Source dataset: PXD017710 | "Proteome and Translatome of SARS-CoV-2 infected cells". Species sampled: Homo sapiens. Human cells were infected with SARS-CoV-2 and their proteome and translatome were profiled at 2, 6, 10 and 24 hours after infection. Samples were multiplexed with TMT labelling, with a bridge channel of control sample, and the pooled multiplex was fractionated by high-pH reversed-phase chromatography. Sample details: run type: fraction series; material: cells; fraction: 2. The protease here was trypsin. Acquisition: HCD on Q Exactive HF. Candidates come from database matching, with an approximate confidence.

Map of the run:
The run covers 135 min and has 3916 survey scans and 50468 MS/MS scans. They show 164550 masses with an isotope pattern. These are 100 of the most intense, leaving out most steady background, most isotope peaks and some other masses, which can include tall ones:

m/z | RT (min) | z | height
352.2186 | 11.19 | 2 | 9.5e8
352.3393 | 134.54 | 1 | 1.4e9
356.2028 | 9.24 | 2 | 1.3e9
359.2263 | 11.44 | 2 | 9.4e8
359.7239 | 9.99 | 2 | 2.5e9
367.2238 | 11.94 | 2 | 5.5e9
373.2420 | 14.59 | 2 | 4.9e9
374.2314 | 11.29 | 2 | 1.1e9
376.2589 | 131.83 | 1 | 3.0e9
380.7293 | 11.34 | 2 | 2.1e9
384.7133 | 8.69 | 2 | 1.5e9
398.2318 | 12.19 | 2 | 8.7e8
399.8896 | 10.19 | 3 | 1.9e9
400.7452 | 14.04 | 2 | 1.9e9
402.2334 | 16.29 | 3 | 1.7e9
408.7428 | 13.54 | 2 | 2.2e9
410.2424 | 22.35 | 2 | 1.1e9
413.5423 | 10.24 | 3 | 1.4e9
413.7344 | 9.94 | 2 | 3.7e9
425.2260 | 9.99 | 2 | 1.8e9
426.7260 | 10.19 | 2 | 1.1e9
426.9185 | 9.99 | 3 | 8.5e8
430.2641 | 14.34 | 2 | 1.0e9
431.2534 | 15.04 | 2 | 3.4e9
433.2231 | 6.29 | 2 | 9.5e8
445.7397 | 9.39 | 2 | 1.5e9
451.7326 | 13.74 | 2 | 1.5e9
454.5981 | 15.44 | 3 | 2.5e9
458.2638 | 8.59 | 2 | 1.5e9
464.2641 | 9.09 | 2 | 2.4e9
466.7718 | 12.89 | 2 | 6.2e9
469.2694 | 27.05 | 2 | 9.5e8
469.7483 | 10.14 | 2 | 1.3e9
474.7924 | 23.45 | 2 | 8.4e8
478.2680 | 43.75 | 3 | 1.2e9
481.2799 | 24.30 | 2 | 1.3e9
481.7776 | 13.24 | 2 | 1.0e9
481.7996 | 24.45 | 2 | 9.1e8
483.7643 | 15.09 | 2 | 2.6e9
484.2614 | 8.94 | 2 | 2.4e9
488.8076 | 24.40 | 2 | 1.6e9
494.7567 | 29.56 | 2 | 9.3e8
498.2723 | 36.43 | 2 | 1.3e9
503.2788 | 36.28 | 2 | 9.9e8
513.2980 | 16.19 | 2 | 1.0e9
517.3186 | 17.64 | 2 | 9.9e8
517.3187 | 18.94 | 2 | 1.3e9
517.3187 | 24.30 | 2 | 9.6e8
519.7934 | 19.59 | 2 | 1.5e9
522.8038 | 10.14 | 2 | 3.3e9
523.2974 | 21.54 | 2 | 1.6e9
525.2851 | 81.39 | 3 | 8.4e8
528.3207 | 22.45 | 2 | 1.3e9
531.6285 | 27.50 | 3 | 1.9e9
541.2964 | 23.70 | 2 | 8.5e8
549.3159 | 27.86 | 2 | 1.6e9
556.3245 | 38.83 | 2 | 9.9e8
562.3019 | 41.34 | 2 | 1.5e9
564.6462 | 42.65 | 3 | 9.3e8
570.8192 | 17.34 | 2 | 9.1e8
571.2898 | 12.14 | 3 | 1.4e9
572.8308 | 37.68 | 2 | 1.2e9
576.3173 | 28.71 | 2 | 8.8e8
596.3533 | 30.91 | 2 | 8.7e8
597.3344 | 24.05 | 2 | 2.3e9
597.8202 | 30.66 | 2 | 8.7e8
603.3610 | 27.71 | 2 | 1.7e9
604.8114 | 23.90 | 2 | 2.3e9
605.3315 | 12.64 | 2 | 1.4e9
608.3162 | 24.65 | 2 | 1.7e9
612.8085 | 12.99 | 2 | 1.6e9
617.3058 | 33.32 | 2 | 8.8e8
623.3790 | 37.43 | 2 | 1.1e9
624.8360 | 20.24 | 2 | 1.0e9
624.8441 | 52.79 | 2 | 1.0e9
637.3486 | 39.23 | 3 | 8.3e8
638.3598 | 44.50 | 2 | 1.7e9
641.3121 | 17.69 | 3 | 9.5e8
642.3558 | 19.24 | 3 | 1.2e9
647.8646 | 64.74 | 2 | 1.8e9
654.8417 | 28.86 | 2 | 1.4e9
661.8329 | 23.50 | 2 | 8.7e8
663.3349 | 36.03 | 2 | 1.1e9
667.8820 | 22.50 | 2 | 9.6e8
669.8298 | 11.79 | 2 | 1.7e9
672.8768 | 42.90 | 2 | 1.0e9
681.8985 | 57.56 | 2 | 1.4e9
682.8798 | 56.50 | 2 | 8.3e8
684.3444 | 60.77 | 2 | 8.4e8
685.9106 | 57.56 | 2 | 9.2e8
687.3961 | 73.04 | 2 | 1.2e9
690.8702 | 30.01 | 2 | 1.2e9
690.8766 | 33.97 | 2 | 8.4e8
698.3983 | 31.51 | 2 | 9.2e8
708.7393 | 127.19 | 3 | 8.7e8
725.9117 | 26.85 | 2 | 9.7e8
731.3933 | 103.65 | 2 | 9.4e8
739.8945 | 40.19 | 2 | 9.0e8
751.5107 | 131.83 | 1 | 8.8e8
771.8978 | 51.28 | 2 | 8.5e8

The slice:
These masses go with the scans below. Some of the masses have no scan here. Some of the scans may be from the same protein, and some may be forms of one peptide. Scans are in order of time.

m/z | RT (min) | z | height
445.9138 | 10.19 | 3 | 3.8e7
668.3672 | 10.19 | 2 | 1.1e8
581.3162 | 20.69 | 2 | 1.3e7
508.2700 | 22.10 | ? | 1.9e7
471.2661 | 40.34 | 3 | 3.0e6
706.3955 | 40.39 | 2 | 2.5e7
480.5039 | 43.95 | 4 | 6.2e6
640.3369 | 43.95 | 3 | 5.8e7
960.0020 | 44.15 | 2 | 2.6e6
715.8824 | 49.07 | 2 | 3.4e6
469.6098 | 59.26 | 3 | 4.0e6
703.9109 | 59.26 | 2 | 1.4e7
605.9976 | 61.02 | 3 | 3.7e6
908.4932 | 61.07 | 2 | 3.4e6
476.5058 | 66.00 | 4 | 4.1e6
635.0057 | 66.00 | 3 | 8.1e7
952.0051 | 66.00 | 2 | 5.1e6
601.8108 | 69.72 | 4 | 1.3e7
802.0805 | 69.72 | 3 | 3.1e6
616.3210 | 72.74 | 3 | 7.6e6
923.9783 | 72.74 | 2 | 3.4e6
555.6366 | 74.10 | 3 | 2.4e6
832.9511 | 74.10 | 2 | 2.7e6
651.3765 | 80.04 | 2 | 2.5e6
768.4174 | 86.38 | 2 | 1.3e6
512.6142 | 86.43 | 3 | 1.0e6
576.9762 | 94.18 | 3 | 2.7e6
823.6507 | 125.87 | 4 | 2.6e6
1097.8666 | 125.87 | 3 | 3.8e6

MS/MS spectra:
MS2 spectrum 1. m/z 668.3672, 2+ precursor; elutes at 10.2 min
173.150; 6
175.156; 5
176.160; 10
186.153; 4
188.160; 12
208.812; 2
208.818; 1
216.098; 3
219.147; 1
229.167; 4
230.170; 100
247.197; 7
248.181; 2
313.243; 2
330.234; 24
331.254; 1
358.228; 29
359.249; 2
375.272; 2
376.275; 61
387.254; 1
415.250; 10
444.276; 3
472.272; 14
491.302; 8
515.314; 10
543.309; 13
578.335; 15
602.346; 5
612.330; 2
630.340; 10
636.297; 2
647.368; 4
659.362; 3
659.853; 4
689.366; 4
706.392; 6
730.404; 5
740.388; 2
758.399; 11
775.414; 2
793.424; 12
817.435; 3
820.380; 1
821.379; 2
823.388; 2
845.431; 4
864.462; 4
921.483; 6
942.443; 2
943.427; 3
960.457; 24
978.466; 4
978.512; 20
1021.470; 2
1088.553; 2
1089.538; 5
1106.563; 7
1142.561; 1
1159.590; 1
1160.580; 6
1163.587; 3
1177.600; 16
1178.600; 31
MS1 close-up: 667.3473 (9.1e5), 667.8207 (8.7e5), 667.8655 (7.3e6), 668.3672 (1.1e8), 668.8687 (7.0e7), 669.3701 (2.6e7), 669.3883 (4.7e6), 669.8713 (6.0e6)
Interpreted peaks: 216.098 is int. SQ | 230.170 is whole tag | 330.234 is a(1) | 358.228 is b(1) | 359.249 is y(1)-NH3 | 376.275 is y(1) | 387.254 is a(2) | 415.250 is b(2) | 444.276 is a(3) | 472.272 is b(3) | 491.302 is y(2) | 515.314 is a(4) | 543.309 is b(4) | 578.335 is y(3) | 602.346 is a(5) | 612.330 is b(5)-H2O | 630.340 is b(5) | 659.362 is prec-H2O^2 | 659.853 is prec-NH3^2 | 689.366 is y(4)-NH3 | 706.392 is y(4) | 730.404 is a(6) | 740.388 is b(6)-H2O | 758.399 is b(6) | 775.414 is y(5)-H2O | 793.424 is y(5) | 817.435 is a(7) | 845.431 is b(7) | 864.462 is y(6) | 921.483 is y(7) | 942.443 is b(8)-H2O | 943.427 is b(8)-NH3 | 960.457 is b(8) | 978.512 is y(8)
Shortlist:
1. (tmt)-QGGASQSDK(tmt) (99%)

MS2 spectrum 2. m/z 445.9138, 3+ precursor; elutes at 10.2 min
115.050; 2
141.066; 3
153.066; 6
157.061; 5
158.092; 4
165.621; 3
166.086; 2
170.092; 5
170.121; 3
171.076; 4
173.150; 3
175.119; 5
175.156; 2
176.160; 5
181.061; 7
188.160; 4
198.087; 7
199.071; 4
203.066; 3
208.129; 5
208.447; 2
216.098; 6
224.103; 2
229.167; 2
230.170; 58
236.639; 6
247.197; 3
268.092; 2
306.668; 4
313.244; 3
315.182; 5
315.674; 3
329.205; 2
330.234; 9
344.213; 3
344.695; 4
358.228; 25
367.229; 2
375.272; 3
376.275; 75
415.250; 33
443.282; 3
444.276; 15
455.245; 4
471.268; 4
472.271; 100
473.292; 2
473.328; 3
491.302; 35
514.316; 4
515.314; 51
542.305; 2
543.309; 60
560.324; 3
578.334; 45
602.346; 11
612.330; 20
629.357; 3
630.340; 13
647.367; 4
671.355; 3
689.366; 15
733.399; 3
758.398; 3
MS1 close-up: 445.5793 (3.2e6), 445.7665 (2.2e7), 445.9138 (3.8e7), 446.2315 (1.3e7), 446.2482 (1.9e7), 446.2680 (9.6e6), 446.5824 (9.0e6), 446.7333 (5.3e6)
The same neutral mass as scan 1, in a different charge state and at about the same time. The peaks in common include that scan's b(2), b(3), b(4), b(5), b(6), y(1), y(2) and y(3).
Interpreted peaks: 115.050 is int. GG | 198.087 is int. SQ-H2O | 203.066 is int. SD | 216.098 is int. SQ | 230.170 is whole tag | 330.234 is a(1) | 344.695 is y(4)-H2O^2 | 358.228 is b(1) | 376.275 is y(1) | 415.250 is b(2) | 444.276 is a(3) | 455.245 is b(3)-NH3 | 472.271 is b(3) | 473.292 is y(2)-H2O | 491.302 is y(2) | 515.314 is a(4) | 543.309 is b(4) | 560.324 is y(3)-H2O | 578.334 is y(3) | 602.346 is a(5) | 612.330 is b(5)-H2O | 630.340 is b(5) | 689.366 is y(4)-NH3 | 758.398 is b(6)
Shortlist:
1. (tmt)-QGGASQSDK(tmt) (99%)

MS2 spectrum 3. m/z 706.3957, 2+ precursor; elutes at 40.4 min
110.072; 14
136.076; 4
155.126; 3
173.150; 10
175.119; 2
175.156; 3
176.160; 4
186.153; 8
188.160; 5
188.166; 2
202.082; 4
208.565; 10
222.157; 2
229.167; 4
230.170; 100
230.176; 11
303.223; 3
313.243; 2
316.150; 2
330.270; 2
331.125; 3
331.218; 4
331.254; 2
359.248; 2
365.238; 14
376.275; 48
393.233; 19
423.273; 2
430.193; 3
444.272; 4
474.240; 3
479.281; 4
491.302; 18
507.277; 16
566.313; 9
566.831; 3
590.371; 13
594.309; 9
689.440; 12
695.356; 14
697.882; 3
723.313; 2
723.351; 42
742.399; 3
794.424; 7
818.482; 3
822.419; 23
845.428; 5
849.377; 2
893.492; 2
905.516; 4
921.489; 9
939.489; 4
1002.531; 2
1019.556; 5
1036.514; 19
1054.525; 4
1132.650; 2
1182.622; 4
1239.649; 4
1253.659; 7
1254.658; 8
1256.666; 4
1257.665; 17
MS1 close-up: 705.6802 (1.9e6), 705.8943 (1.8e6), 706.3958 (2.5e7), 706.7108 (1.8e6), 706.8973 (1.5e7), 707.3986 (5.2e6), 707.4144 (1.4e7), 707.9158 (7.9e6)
Interpreted peaks: 136.076 is imm(Y) | 202.082 is int. NS | 230.170 is whole tag | 316.150 is int. SEV | 331.125 is int. NSE | 359.248 is y(1)-NH3 | 365.238 is a(1) | 376.275 is y(1) | 393.233 is b(1) | 430.193 is int. NSEV | 479.281 is a(2) | 491.302 is y(2) | 507.277 is b(2) | 566.313 is a(3) | 590.371 is y(3) | 594.309 is b(3) | 689.440 is y(4) | 695.356 is a(4) | 697.882 is prec-NH3^2 | 723.351 is b(4) | 794.424 is a(5) | 818.482 is y(5) | 822.419 is b(5) | 893.492 is a(6) | 905.516 is y(6) | 921.489 is b(6) | 1002.531 is y(7)-NH3 | 1019.556 is y(7) | 1036.514 is b(7)
Shortlist:
1. (tmt)-YNSEVVDK(tmt) (99%)

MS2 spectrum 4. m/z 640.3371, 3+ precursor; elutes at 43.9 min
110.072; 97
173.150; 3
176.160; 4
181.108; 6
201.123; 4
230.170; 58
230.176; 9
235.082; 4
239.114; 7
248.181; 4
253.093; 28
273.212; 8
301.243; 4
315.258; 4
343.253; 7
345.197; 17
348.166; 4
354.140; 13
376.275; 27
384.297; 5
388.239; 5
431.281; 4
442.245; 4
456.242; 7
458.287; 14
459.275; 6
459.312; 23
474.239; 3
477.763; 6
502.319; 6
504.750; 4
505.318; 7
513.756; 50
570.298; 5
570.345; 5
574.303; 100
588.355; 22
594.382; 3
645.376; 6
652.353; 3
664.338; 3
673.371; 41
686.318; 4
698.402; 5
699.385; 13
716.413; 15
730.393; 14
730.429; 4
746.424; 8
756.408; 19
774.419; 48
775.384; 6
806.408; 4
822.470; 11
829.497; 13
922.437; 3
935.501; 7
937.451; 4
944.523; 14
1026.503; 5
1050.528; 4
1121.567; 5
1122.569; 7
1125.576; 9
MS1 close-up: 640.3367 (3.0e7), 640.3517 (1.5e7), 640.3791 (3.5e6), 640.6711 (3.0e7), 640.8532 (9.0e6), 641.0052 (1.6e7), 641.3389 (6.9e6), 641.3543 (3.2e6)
Interpreted peaks: 110.072 is imm(H) | 201.123 is int. VT | 230.170 is whole tag | 239.114 is int. TH | 253.093 is int. HD | 354.140 is int. THD | 376.275 is y(1) | 388.239 is b(2) | 431.281 is a(3) | 456.242 is b(7)^2 | 459.275 is b(3) | 459.312 is y(2)-CH4SO | 504.750 is b(8)-H2O^2 | 513.756 is b(8)^2 | 570.298 is b(9)^2 | 574.303 is b(4) | 588.355 is y(3)-CH4SO | 645.376 is a(5) | 652.353 is y(3) | 673.371 is b(5) | 716.413 is y(4)-CH4SO | 746.424 is a(6) | 756.408 is b(6)-H2O | 774.419 is b(6) | 829.497 is y(5)-CH4SO | 944.523 is y(6)-CH4SO | 1026.503 is b(8)
Shortlist:
1. (tmt)-GTADVTHDLQEM(ox)K(tmt) (98%)

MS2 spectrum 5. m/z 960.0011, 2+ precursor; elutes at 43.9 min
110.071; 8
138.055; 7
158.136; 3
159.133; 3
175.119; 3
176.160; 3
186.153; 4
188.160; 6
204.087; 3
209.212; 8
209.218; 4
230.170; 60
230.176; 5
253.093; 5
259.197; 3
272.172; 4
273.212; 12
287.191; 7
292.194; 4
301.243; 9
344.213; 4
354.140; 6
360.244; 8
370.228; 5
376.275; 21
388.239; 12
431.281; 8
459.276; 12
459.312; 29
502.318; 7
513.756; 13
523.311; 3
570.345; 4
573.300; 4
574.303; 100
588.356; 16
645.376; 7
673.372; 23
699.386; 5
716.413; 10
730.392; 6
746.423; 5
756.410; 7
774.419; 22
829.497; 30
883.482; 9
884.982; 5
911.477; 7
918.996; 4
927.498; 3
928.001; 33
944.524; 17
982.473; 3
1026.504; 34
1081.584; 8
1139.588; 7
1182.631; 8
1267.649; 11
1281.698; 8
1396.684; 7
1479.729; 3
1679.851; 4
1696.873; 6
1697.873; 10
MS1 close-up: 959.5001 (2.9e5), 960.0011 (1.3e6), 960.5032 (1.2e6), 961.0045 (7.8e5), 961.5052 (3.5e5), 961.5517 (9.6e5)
Same neutral mass as scan 4, in a different charge state and at about the same time. Recurring here: scan 4's b(2), b(3), b(4), b(5), b(6), b(8), b(8)^2 and y(1).
Interpreted peaks: 110.071 is imm(H) | 230.170 is whole tag | 253.093 is int. HD | 259.197 is a(1) | 287.191 is b(1) | 354.140 is int. THD | 360.244 is a(2) | 370.228 is b(2)-H2O | 376.275 is y(1) | 388.239 is b(2) | 431.281 is a(3) | 459.276 is b(3) | 459.312 is y(2)-CH4SO | 513.756 is b(8)^2 | 523.311 is y(2) | 573.300 is y(7)^2 | 574.303 is b(4) | 588.356 is y(3)-CH4SO | 645.376 is a(5) | 673.372 is b(5) | 716.413 is y(4)-CH4SO | 746.423 is a(6) | 756.410 is b(6)-H2O | 774.419 is b(6) | 829.497 is y(5)-CH4SO | 883.482 is a(7) | 911.477 is b(7) | 928.001 is prec-CH4SO^2 | 944.524 is y(6)-CH4SO | 1026.504 is b(8) | 1081.584 is y(7)-CH4SO | 1139.588 is b(9) | 1182.631 is y(8)-CH4SO | 1267.649 is b(10) | 1281.698 is y(9)-CH4SO | 1396.684 is b(11) | 1479.729 is b(12)-CH4SO
Shortlist:
1. (tmt)-GTADVTHDLQEM(ox)K(tmt) (99%)

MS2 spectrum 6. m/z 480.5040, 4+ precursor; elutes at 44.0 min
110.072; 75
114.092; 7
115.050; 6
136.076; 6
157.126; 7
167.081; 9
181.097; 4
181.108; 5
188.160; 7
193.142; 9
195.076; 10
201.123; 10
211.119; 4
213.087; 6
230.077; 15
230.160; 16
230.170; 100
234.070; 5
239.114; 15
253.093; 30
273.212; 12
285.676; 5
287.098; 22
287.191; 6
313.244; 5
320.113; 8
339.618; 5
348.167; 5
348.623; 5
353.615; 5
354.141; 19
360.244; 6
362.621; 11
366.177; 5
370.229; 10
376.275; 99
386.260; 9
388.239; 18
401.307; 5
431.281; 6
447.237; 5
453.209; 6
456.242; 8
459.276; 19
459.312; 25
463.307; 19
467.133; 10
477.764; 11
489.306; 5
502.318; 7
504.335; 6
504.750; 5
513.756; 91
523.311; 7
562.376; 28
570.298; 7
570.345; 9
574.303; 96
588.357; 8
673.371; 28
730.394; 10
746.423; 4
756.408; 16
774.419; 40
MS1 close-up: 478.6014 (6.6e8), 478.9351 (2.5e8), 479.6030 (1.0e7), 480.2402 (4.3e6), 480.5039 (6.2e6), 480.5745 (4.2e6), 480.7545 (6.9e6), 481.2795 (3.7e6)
Same neutral mass as scan 5, in a different charge state and at about the same time. The peaks in common include scan 5's b(2), b(3), b(4), b(5), b(6), b(8)^2, y(1) and y(2).
Interpreted peaks: 110.072 is imm(H) | 201.123 is int. VT | 211.119 is int. TH-CO | 230.170 is whole tag | 239.114 is int. TH | 253.093 is int. HD | 287.191 is b(1) | 354.141 is int. THD | 360.244 is a(2) | 366.177 is int. HDL | 370.229 is b(2)-H2O | 376.275 is y(1) | 388.239 is b(2) | 431.281 is a(3) | 447.237 is b(7)-H2O^2 | 453.209 is int. DVTH | 456.242 is b(7)^2 | 459.276 is b(3) | 459.312 is y(2)-CH4SO | 504.750 is b(8)-H2O^2 | 513.756 is b(8)^2 | 523.311 is y(2) | 570.298 is b(9)^2 | 574.303 is b(4) | 588.357 is y(3)-CH4SO | 673.371 is b(5) | 746.423 is a(6) | 756.408 is b(6)-H2O | 774.419 is b(6)
Shortlist:
1. (tmt)-GTADVTHDLQEM(ox)K(tmt) (99%)

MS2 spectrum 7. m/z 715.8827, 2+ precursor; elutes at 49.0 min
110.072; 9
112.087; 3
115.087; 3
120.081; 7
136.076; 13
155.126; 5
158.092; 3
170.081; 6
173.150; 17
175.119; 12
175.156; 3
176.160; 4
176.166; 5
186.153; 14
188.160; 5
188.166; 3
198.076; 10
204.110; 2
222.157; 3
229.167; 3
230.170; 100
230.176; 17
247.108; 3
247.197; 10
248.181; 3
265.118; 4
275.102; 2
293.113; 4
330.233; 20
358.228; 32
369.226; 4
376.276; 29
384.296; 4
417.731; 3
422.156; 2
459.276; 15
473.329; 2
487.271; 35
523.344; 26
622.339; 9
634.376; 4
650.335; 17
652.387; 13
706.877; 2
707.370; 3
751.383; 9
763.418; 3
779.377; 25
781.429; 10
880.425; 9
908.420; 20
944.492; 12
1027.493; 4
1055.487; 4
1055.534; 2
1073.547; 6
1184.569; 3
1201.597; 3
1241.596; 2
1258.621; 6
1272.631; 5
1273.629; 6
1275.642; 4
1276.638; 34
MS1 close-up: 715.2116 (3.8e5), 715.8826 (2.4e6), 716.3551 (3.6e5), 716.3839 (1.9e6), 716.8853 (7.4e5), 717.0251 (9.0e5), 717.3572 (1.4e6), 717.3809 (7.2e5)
Interpreted peaks: 120.081 is imm(F) | 136.076 is imm(Y) | 230.170 is whole tag | 265.118 is int. EY-CO | 275.102 is int. EY-H2O | 293.113 is int. EY | 330.233 is a(1) | 358.228 is b(1) | 376.276 is y(1) | 422.156 is int. EYE | 459.276 is a(2) | 487.271 is b(2) | 523.344 is y(2) | 622.339 is a(3) | 634.376 is y(3)-H2O | 650.335 is b(3) | 652.387 is y(3) | 706.877 is prec-H2O^2 | 707.370 is prec-NH3^2 | 751.383 is a(4) | 763.418 is y(4)-H2O | 779.377 is b(4) | 781.429 is y(4) | 880.425 is a(5) | 908.420 is b(5) | 944.492 is y(5) | 1027.493 is a(6) | 1055.487 is b(6) | 1055.534 is y(6)-H2O
Shortlist:
1. (tmt)-QEYEEFK(tmt) (99%)

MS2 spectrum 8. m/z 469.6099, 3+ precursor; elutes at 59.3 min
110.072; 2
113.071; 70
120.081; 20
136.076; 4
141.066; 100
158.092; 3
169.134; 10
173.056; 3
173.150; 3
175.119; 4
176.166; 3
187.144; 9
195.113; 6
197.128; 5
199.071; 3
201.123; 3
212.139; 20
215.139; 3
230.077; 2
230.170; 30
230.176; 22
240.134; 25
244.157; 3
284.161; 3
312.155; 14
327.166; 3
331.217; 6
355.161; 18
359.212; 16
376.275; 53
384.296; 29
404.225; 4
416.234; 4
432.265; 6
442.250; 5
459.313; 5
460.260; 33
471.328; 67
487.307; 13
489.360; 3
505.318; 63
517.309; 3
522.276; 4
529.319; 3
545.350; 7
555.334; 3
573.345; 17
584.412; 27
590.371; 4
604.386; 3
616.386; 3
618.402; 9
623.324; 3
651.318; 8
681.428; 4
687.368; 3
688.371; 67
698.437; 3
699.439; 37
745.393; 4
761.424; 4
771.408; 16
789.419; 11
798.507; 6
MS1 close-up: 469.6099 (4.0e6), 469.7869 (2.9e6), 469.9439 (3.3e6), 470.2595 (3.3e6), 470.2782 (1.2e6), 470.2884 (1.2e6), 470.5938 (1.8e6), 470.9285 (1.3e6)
Interpreted peaks: 230.170 is whole tag | 244.157 is y(2)-H2O^2 | 331.217 is a(1) | 359.212 is b(1) | 376.275 is y(1) | 432.265 is a(2) | 442.250 is b(2)-H2O | 460.260 is b(2) | 487.307 is y(2)-H2O | 505.318 is y(2) | 545.350 is a(3) | 555.334 is b(3)-H2O | 573.345 is b(3) | 618.402 is y(3) | 688.371 is b(4) | 761.424 is a(5) | 771.408 is b(5)-H2O | 789.419 is b(5)
Shortlist:
1. (tmt)-ETLDTLEK(tmt) (99%)

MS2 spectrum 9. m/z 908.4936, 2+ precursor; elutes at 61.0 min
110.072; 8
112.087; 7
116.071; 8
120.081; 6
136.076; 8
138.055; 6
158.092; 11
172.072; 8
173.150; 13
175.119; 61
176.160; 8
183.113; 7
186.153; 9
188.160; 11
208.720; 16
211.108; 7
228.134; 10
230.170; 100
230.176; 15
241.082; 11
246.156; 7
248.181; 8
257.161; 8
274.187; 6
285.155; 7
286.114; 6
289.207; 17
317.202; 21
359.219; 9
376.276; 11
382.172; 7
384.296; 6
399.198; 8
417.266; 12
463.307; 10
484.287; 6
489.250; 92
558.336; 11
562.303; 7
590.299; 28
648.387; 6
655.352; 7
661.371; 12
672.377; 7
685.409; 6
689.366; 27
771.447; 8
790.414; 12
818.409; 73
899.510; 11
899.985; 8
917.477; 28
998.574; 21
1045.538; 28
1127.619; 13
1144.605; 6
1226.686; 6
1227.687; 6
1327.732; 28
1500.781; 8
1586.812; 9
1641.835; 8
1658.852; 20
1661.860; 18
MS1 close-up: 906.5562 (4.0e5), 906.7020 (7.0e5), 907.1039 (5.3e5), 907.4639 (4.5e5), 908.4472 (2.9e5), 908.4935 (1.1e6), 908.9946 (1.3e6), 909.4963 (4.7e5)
Interpreted peaks: 112.087 is imm(R-NH3) | 158.092 is y(1)-NH3 | 172.072 is int. NG | 175.119 is y(1) | 228.134 is int. VQ | 230.170 is whole tag | 257.161 is y(2)-NH3 | 274.187 is y(2) | 285.155 is int. GNL | 286.114 is int. NGN | 289.207 is a(1) | 317.202 is b(1) | 399.198 is int. QVNG | 484.287 is y(4)-NH3 | 489.250 is b(3) | 558.336 is y(5) | 562.303 is a(4) | 590.299 is b(4) | 655.352 is y(6)-NH3 | 661.371 is a(5) | 672.377 is y(6) | 689.366 is b(5) | 771.447 is y(7) | 790.414 is a(6) | 818.409 is b(6) | 899.510 is y(8) | 899.985 is prec-NH3^2 | 917.477 is b(7) | 998.574 is y(9) | 1045.538 is b(8) | 1127.619 is y(10) | 1144.605 is b(9) | 1226.686 is y(11) | 1227.687 is y(11) isotope | 1327.732 is y(12)
Shortlist:
1. (tmt)-SGDTVEVQVNGNLVR (99%)

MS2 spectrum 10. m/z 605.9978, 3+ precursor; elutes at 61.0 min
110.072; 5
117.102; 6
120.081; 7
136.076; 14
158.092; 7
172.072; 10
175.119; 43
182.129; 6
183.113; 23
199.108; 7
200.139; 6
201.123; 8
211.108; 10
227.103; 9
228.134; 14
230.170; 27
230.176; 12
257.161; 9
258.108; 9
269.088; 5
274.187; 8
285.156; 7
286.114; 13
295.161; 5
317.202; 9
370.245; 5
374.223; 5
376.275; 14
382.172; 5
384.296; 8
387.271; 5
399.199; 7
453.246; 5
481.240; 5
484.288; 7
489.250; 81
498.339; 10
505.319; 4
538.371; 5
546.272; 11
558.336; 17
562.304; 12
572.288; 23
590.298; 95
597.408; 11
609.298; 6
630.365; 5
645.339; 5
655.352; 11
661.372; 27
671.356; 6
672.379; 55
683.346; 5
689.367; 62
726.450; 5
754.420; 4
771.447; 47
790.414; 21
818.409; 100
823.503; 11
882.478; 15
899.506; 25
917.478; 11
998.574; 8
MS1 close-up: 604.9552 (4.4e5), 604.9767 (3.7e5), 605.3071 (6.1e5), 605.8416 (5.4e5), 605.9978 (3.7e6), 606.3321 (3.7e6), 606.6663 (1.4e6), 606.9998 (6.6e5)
The same neutral mass as scan 9, at another charge and at about the same time. The peaks in common include that scan's b(7), y(1), y(2), y(5), y(6), y(7), y(8) and y(9).
Interpreted peaks: 158.092 is y(1)-NH3 | 172.072 is int. NG | 175.119 is y(1) | 183.113 is int. TV-H2O | 200.139 is int. VQ-CO | 201.123 is int. TV | 228.134 is int. VQ | 230.170 is whole tag | 257.161 is y(2)-NH3 | 274.187 is y(2) | 285.156 is int. GNL | 286.114 is int. NGN | 317.202 is b(1) | 370.245 is y(3)-NH3 | 374.223 is b(2) | 387.271 is y(3) | 399.199 is int. QVNG | 484.288 is y(4)-NH3 | 489.250 is b(3) | 558.336 is y(5) | 562.304 is a(4) | 572.288 is b(4)-H2O | 590.298 is b(4) | 655.352 is y(6)-NH3 | 661.372 is a(5) | 671.356 is b(5)-H2O | 672.379 is y(6) | 689.367 is b(5) | 754.420 is y(7)-NH3 | 771.447 is y(7) | 790.414 is a(6) | 818.409 is b(6) | 882.478 is y(8)-NH3 | 899.506 is y(8) | 917.478 is b(7) | 998.574 is y(9)
Shortlist:
1. (tmt)-SGDTVEVQVNGNLVR (99%)

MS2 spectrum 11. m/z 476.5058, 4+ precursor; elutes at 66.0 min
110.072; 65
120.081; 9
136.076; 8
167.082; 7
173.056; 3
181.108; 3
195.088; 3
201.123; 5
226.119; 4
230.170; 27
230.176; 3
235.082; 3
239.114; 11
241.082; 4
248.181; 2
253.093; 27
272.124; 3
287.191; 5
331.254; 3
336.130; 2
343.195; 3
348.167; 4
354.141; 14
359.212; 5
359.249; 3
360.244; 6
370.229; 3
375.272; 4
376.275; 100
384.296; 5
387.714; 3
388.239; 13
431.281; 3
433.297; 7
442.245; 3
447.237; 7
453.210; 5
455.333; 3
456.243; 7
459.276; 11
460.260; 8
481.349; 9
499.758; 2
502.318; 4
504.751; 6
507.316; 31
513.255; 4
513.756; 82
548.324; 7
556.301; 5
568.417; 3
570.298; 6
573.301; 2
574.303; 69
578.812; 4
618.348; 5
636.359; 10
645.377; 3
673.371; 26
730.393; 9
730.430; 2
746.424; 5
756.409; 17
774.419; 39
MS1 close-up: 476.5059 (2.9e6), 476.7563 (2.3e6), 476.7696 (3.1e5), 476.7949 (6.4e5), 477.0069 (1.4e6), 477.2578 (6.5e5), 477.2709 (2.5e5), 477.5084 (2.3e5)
Against scan 6, the neutral mass is about 15.99 Da lighter. Shared peaks include that scan's b(3), b(4), b(5), b(6), b(7)^2, b(8)^2, b(9)^2 and y(1). Moved by the same mass: that scan's y(2) to 507.316.
Interpreted peaks: 110.072 is imm(H) | 201.123 is int. VT | 230.170 is whole tag | 239.114 is int. TH | 253.093 is int. HD | 287.191 is b(1) | 336.130 is int. THD-H2O | 354.141 is int. THD | 359.249 is y(1)-NH3 | 360.244 is a(2) | 370.229 is b(2)-H2O | 376.275 is y(1) | 388.239 is b(2) | 431.281 is a(3) | 447.237 is b(7)-H2O^2 | 453.210 is int. DVTH | 456.243 is b(7)^2 | 459.276 is b(3) | 504.751 is b(8)-H2O^2 | 507.316 is y(2) | 513.756 is b(8)^2 | 570.298 is b(9)^2 | 574.303 is b(4) | 618.348 is y(3)-H2O | 636.359 is y(3) | 645.377 is a(5) | 673.371 is b(5) | 746.424 is a(6) | 756.409 is b(6)-H2O | 774.419 is b(6)
Shortlist:
1. (tmt)-GTADVTHDLQEMK(tmt) (99%)

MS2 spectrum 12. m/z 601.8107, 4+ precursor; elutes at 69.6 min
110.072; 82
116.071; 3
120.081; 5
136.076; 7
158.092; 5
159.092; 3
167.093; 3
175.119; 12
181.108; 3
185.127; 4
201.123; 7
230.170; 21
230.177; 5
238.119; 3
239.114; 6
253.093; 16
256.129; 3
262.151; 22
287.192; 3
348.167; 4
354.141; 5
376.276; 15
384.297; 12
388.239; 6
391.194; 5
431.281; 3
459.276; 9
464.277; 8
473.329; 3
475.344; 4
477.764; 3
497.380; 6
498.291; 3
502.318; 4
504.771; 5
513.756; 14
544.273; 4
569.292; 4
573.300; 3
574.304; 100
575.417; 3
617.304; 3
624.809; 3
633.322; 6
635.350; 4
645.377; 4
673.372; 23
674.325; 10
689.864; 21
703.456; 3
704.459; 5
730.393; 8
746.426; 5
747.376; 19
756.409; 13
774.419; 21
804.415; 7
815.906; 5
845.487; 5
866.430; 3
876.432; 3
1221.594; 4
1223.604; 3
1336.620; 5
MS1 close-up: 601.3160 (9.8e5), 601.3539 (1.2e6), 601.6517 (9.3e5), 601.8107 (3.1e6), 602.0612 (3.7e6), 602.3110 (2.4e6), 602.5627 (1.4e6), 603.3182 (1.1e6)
Against scan 11, this peptide measures about 501.22 Da heavier. The peaks in common include that scan's b(1), b(2), b(3), b(4), b(5), b(6) and b(8)^2.
Interpreted peaks: 110.072 is imm(H) | 158.092 is y(1)-NH3 | 175.119 is y(1) | 201.123 is int. VT | 230.170 is whole tag | 239.114 is int. TH | 253.093 is int. HD | 262.151 is y(2) | 287.192 is b(1) | 354.141 is int. THD | 388.239 is b(2) | 391.194 is y(3) | 431.281 is a(3) | 459.276 is b(3) | 504.771 is y(6)^2 | 513.756 is b(8)^2 | 544.273 is y(11)^3 | 569.292 is y(7)^2 | 574.304 is b(4) | 624.809 is y(8)-NH3^2 | 633.322 is y(8)^2 | 645.377 is a(5) | 673.372 is b(5) | 689.864 is y(9)^2 | 746.426 is a(6) | 747.376 is y(10)^2 | 756.409 is b(6)-H2O | 774.419 is b(6) | 815.906 is y(11)^2 | 866.430 is y(12)^2
Shortlist:
1. (tmt)-GTADVTHDLQEMK(tmt)EESR (99%)

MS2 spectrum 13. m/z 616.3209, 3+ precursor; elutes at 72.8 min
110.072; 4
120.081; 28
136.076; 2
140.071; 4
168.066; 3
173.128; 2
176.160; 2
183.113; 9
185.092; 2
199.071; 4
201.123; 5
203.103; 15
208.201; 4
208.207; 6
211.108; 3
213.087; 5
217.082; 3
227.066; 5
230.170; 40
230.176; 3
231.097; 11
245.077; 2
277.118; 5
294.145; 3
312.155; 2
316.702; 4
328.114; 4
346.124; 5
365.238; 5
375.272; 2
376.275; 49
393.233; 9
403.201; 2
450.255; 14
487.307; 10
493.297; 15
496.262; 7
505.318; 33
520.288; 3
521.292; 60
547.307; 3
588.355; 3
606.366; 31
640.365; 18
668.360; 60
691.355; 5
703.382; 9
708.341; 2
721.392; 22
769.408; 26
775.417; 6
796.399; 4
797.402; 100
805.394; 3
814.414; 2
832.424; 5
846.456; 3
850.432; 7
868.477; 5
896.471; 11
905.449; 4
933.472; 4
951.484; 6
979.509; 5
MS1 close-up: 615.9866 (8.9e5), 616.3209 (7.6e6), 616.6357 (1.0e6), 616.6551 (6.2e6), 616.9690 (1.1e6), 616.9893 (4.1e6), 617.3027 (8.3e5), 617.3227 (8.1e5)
Interpreted peaks: 120.081 is imm(F) | 136.076 is imm(Y) | 173.128 is int. VT-CO | 183.113 is int. VT-H2O | 199.071 is int. DT-H2O | 201.123 is int. VT | 203.103 is int. TE-CO | 213.087 is int. TE-H2O | 217.082 is int. DT | 227.066 is int. ED-H2O | 230.170 is whole tag | 231.097 is int. TE | 245.077 is int. ED | 277.118 is int. FE | 328.114 is int. TED-H2O | 346.124 is int. TED | 365.238 is a(1) | 376.275 is y(1) | 393.233 is b(1) | 450.255 is b(2) | 487.307 is y(2)-H2O | 493.297 is a(3) | 505.318 is y(2) | 521.292 is b(3) | 588.355 is y(3)-H2O | 606.366 is y(3) | 640.365 is a(4) | 668.360 is b(4) | 703.382 is y(4)-H2O | 721.392 is y(4) | 769.408 is a(5) | 797.402 is b(5) | 832.424 is y(5)-H2O | 850.432 is y(5) | 868.477 is a(6) | 896.471 is b(6) | 933.472 is y(6)-H2O | 951.484 is y(6) | 979.509 is b(7)-H2O
Shortlist:
1. (tmt)-YGAFEVTEDTEK(tmt) (99%)

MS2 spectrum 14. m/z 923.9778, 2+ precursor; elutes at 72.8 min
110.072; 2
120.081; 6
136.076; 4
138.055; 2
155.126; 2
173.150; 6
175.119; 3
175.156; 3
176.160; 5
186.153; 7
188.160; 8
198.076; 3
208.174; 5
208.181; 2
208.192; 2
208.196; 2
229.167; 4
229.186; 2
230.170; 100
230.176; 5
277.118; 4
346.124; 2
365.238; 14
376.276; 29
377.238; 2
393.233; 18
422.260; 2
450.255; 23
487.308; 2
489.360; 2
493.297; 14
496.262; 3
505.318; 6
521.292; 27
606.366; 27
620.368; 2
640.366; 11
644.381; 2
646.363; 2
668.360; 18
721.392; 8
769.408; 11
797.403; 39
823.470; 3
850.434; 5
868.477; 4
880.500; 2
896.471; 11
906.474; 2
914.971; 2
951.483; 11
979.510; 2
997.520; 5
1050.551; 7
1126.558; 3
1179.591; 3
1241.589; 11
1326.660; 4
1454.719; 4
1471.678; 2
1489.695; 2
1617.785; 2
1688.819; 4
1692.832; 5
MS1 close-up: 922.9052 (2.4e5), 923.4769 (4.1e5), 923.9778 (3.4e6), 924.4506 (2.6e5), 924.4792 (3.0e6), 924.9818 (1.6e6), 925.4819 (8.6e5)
Same neutral mass as scan 13, in a different charge state and at about the same time. Recurring here: that scan's b(5), b(6), y(1), y(2), y(3), y(4), y(5) and y(6).
Interpreted peaks: 120.081 is imm(F) | 136.076 is imm(Y) | 230.170 is whole tag | 277.118 is int. FE | 346.124 is int. TED | 365.238 is a(1) | 376.276 is y(1) | 393.233 is b(1) | 422.260 is a(2) | 450.255 is b(2) | 487.308 is y(2)-H2O | 493.297 is a(3) | 505.318 is y(2) | 521.292 is b(3) | 606.366 is y(3) | 640.366 is a(4) | 668.360 is b(4) | 721.392 is y(4) | 769.408 is a(5) | 797.403 is b(5) | 850.434 is y(5) | 868.477 is a(6) | 896.471 is b(6) | 914.971 is prec-H2O^2 | 951.483 is y(6) | 979.510 is b(7)-H2O | 997.520 is b(7) | 1050.551 is y(7) | 1126.558 is b(8) | 1179.591 is y(8) | 1241.589 is b(9) | 1326.660 is y(9) | 1454.719 is y(11) | 1471.678 is b(11)
Shortlist:
1. (tmt)-YGAFEVTEDTEK(tmt) (99%)

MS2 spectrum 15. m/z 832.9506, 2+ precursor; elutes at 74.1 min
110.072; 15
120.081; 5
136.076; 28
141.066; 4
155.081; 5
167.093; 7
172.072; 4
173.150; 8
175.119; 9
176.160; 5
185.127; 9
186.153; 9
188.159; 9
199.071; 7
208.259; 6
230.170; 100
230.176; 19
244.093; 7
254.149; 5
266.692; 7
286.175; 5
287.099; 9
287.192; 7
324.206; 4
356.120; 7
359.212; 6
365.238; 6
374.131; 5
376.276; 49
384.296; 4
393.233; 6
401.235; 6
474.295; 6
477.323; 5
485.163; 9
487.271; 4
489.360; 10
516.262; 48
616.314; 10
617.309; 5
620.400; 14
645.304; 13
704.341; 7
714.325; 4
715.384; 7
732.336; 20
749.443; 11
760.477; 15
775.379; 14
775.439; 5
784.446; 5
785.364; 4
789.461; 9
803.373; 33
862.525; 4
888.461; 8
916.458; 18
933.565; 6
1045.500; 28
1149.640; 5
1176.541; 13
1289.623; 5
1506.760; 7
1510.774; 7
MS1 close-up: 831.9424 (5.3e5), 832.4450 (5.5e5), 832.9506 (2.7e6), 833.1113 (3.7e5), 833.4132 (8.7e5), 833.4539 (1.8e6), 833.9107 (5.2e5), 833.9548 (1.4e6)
Interpreted peaks: 185.127 is int. AI | 230.170 is whole tag | 287.192 is b(1) | 376.276 is y(1) | 401.235 is b(2) | 489.360 is y(2) | 516.262 is b(3) | 617.309 is a(4) | 620.400 is y(3) | 645.304 is b(4) | 704.341 is a(5) | 714.325 is b(5)-H2O | 732.336 is b(5) | 749.443 is y(4) | 775.379 is a(6) | 785.364 is b(6)-H2O | 803.373 is b(6) | 862.525 is y(5) | 888.461 is a(7) | 916.458 is b(7) | 933.565 is y(6) | 1045.500 is b(8) | 1149.640 is y(8) | 1176.541 is b(9) | 1289.623 is b(10)
Shortlist:
1. (tmt)-GNDESAIEMIK(tmt) (99%)

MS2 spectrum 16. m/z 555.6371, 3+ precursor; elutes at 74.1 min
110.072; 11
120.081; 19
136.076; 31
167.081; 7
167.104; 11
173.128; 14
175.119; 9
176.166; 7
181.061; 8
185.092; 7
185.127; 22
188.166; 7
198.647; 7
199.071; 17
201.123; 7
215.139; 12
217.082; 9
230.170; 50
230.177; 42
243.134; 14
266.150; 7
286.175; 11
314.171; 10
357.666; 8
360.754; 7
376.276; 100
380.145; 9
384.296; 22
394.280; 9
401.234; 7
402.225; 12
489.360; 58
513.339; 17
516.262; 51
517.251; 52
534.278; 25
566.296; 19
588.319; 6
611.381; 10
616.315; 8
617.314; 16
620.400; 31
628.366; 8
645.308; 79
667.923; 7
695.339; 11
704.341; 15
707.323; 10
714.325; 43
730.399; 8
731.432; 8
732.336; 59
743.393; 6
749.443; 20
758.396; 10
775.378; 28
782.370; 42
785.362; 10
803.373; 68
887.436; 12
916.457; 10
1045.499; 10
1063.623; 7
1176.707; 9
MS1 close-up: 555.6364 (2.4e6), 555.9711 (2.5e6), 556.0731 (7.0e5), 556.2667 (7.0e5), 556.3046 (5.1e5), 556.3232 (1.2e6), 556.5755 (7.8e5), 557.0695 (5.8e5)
Same neutral mass as scan 15, in a different charge state and at about the same time. Shared peaks include scan 15's b(5), b(6), b(7), b(8), y(1), y(2), y(3) and y(4).
Interpreted peaks: 185.127 is int. AI | 199.071 is int. ES-H2O | 215.139 is int. IE-CO | 217.082 is int. ES | 230.170 is whole tag | 243.134 is int. IE | 314.171 is int. AIE | 376.276 is y(1) | 401.234 is b(2) | 489.360 is y(2) | 516.262 is b(3) | 620.400 is y(3) | 645.308 is b(4) | 704.341 is a(5) | 714.325 is b(5)-H2O | 731.432 is y(4)-H2O | 732.336 is b(5) | 749.443 is y(4) | 775.378 is a(6) | 785.362 is b(6)-H2O | 803.373 is b(6) | 916.457 is b(7) | 1045.499 is b(8)
Shortlist:
1. (tmt)-GNDESAIEMIK(tmt) (99%)

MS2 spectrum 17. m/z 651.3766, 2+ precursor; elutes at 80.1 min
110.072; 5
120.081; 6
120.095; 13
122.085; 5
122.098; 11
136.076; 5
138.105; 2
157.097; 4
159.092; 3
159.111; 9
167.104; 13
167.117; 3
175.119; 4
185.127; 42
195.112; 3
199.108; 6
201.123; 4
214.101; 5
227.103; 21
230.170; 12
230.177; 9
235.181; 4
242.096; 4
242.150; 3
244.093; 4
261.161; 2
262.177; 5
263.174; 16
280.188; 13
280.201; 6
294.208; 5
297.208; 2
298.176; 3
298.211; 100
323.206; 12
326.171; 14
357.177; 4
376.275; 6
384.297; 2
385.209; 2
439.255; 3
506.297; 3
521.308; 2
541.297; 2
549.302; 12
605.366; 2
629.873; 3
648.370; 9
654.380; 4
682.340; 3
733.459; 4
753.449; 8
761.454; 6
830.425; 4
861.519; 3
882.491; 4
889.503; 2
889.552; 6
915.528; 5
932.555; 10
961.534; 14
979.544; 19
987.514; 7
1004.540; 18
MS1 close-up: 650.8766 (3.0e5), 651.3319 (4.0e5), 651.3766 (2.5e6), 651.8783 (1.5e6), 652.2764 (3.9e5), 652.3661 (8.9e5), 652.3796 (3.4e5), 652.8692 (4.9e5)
Interpreted peaks: no ion series assigned
Shortlist: unidentified

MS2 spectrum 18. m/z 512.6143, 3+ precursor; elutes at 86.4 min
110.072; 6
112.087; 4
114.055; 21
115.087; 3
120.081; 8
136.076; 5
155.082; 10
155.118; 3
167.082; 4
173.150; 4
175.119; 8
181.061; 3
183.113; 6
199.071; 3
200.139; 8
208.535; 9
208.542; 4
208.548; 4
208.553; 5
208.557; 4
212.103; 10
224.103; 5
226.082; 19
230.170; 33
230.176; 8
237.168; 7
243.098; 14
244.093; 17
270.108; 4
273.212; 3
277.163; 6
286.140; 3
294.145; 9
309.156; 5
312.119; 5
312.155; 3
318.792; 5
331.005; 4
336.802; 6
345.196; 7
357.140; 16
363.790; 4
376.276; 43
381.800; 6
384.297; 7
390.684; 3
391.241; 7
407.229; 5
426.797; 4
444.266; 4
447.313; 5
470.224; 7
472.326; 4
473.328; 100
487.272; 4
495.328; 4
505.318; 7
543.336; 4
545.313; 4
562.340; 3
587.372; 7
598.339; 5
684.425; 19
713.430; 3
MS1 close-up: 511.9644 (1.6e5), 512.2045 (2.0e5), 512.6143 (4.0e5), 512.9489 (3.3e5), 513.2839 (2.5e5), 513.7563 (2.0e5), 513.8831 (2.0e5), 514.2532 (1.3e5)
Interpreted peaks: 114.055 is b(1) | 155.082 is int. GP | 212.103 is int. PN | 226.082 is int. EN-H2O | 230.170 is whole tag | 237.168 is y(2)^2 | 243.098 is b(2) | 244.093 is int. EN | 270.108 is int. DGP | 286.140 is int. LDG | 309.156 is int. PPN | 357.140 is b(3) | 376.276 is y(1) | 391.241 is y(5)^2 | 470.224 is b(4) | 473.328 is y(2) | 587.372 is y(3) | 684.425 is y(4)
Shortlist:
1. (ac)-AENLLDGPPNPK(tmt) (99%)

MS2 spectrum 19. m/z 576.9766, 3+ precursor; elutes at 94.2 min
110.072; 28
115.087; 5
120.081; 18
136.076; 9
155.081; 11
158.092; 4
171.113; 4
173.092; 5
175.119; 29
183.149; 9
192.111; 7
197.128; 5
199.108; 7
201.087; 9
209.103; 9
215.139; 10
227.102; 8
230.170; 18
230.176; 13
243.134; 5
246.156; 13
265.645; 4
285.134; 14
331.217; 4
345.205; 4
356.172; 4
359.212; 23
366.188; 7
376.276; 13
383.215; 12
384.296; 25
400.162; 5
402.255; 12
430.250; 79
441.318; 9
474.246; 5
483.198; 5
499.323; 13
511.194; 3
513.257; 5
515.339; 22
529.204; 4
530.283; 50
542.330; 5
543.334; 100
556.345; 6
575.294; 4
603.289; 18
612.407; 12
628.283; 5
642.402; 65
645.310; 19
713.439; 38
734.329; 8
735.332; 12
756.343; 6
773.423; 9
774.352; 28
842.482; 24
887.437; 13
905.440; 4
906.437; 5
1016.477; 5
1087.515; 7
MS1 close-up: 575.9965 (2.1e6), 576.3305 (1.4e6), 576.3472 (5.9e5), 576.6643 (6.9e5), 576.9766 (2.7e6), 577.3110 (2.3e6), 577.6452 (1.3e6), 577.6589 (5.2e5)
Interpreted peaks: 110.072 is imm(H) | 120.081 is imm(F) | 158.092 is y(1)-NH3 | 171.113 is int. VA | 173.092 is int. AE-CO | 175.119 is y(1) | 192.111 is y(3)^2 | 201.087 is int. AE | 209.103 is int. HA | 215.139 is int. EI-CO | 230.170 is whole tag | 243.134 is int. EI | 246.156 is y(2) | 265.645 is y(4)^2 | 285.134 is int. FH | 331.217 is a(1) | 356.172 is int. FHA | 359.212 is b(1) | 366.188 is y(3)-NH3 | 383.215 is y(3) | 400.162 is int. DFH | 402.255 is a(2) | 430.250 is b(2) | 513.257 is y(4)-NH3 | 515.339 is a(3) | 529.204 is int. EDFH | 530.283 is y(4) | 543.334 is b(3) | 628.283 is y(5)-NH3 | 642.402 is b(4) | 645.310 is y(5) | 713.439 is b(5) | 756.343 is y(6)-H2O | 774.352 is y(6) | 842.482 is b(6) | 887.437 is y(7) | 1016.477 is y(8) | 1087.515 is y(9)
Shortlist:
1. (tmt)-EAIVAEIEDFHAR (99%)

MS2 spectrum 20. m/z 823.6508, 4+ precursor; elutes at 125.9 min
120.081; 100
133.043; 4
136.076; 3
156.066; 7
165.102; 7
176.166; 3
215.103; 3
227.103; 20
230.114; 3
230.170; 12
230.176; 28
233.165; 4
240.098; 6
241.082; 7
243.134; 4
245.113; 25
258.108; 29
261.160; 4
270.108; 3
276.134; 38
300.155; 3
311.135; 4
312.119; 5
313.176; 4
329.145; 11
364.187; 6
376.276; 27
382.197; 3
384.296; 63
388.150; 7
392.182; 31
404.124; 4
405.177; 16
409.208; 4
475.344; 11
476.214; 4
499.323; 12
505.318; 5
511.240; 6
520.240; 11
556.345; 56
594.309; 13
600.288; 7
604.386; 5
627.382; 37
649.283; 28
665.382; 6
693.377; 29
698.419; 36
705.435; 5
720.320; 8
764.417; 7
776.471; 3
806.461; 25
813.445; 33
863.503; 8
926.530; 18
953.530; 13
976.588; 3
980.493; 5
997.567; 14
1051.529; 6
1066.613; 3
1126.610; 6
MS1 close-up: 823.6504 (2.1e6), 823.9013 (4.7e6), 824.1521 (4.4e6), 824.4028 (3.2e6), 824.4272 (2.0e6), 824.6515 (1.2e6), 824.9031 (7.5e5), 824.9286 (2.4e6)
Interpreted peaks: 120.081 is imm(F) | 133.043 is imm(C(cam)) | 136.076 is imm(Y) | 230.170 is whole tag | 376.276 is y(1) | 404.124 is int. DC(cam)Q | 475.344 is y(2) | 594.309 is b(3) | 604.386 is y(3) | 665.382 is a(4) | 693.377 is b(4) | 764.417 is y(4) | 806.461 is b(5) | 953.530 is b(6) | 980.493 is y(6) | 1051.529 is y(7) | 1066.613 is b(7)
Shortlist:
1. (tmt)-YSNVIFLEVDVDDC(cam)QDVASEC(cam)EVK(tmt) (90%)

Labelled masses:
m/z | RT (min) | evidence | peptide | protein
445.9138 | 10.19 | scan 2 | (tmt)-QGGASQSDK(tmt) | SLC2A1
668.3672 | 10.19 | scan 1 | (tmt)-QGGASQSDK(tmt) | SLC2A1
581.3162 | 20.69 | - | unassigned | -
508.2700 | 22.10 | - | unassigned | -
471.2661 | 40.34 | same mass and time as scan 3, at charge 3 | (tmt)-YNSEVVDK(tmt) | NRDC
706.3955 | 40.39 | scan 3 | (tmt)-YNSEVVDK(tmt) | NRDC
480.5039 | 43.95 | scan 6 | (tmt)-GTADVTHDLQEM(ox)K(tmt) | SLC2A1
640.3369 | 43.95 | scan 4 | (tmt)-GTADVTHDLQEM(ox)K(tmt) | SLC2A1
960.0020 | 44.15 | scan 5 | (tmt)-GTADVTHDLQEM(ox)K(tmt) | SLC2A1
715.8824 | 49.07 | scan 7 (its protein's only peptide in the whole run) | (tmt)-QEYEEFK(tmt) | KIF15 (rests on one peptide)
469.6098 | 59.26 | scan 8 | (tmt)-ETLDTLEK(tmt) | NRDC
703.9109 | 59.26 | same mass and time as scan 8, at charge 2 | (tmt)-ETLDTLEK(tmt) | NRDC
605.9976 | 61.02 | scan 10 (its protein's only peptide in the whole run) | (tmt)-SGDTVEVQVNGNLVR | SLC30A1 (rests on one peptide)
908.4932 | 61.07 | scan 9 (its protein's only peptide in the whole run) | (tmt)-SGDTVEVQVNGNLVR | SLC30A1 (rests on one peptide)
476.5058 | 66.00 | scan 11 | (tmt)-GTADVTHDLQEMK(tmt) | SLC2A1
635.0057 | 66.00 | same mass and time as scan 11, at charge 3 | (tmt)-GTADVTHDLQEMK(tmt) | SLC2A1
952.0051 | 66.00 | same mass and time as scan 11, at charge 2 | (tmt)-GTADVTHDLQEMK(tmt) | SLC2A1
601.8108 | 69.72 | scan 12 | (tmt)-GTADVTHDLQEMK(tmt)EESR | SLC2A1
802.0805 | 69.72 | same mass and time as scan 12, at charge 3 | (tmt)-GTADVTHDLQEMK(tmt)EESR | SLC2A1
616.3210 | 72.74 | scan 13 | (tmt)-YGAFEVTEDTEK(tmt) | WDR11
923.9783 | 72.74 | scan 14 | (tmt)-YGAFEVTEDTEK(tmt) | WDR11
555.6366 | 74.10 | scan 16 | (tmt)-GNDESAIEMIK(tmt) | WDR11
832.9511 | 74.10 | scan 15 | (tmt)-GNDESAIEMIK(tmt) | WDR11
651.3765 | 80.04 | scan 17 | unassigned | -
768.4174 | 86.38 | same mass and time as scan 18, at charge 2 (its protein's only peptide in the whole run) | (ac)-AENLLDGPPNPK(tmt) | CREBBP (rests on one peptide)
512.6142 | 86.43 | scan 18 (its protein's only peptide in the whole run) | (ac)-AENLLDGPPNPK(tmt) | CREBBP (rests on one peptide)
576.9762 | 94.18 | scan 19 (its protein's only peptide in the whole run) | (tmt)-EAIVAEIEDFHAR | MAPK7 (rests on one peptide)
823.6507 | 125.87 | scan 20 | (tmt)-YSNVIFLEVDVDDC(cam)QDVASEC(cam)EVK(tmt) | TXN
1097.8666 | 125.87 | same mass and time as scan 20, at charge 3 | (tmt)-YSNVIFLEVDVDDC(cam)QDVASEC(cam)EVK(tmt) | TXN

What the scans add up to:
- Scans 1, 2, 4, 5, 6, 11 and 12: 3 peptides of Solute carrier family 2, facilitated glucose transporter member 1 (SLC2A1, P11166). These scans cover residues 233-249 and 469-477 of its 492 residues.
- Scans 3 and 8: 2 peptides of Nardilysin (NRDC, O43847). These scans cover residues 387-394 and 986-993 of its 1151 residues.
- Scans 13, 14, 15 and 16: 2 peptides of WD repeat-containing protein 11 (WDR11, Q9BZH6). These scans cover residues 565-575 and 1163-1174 of its 1224 residues.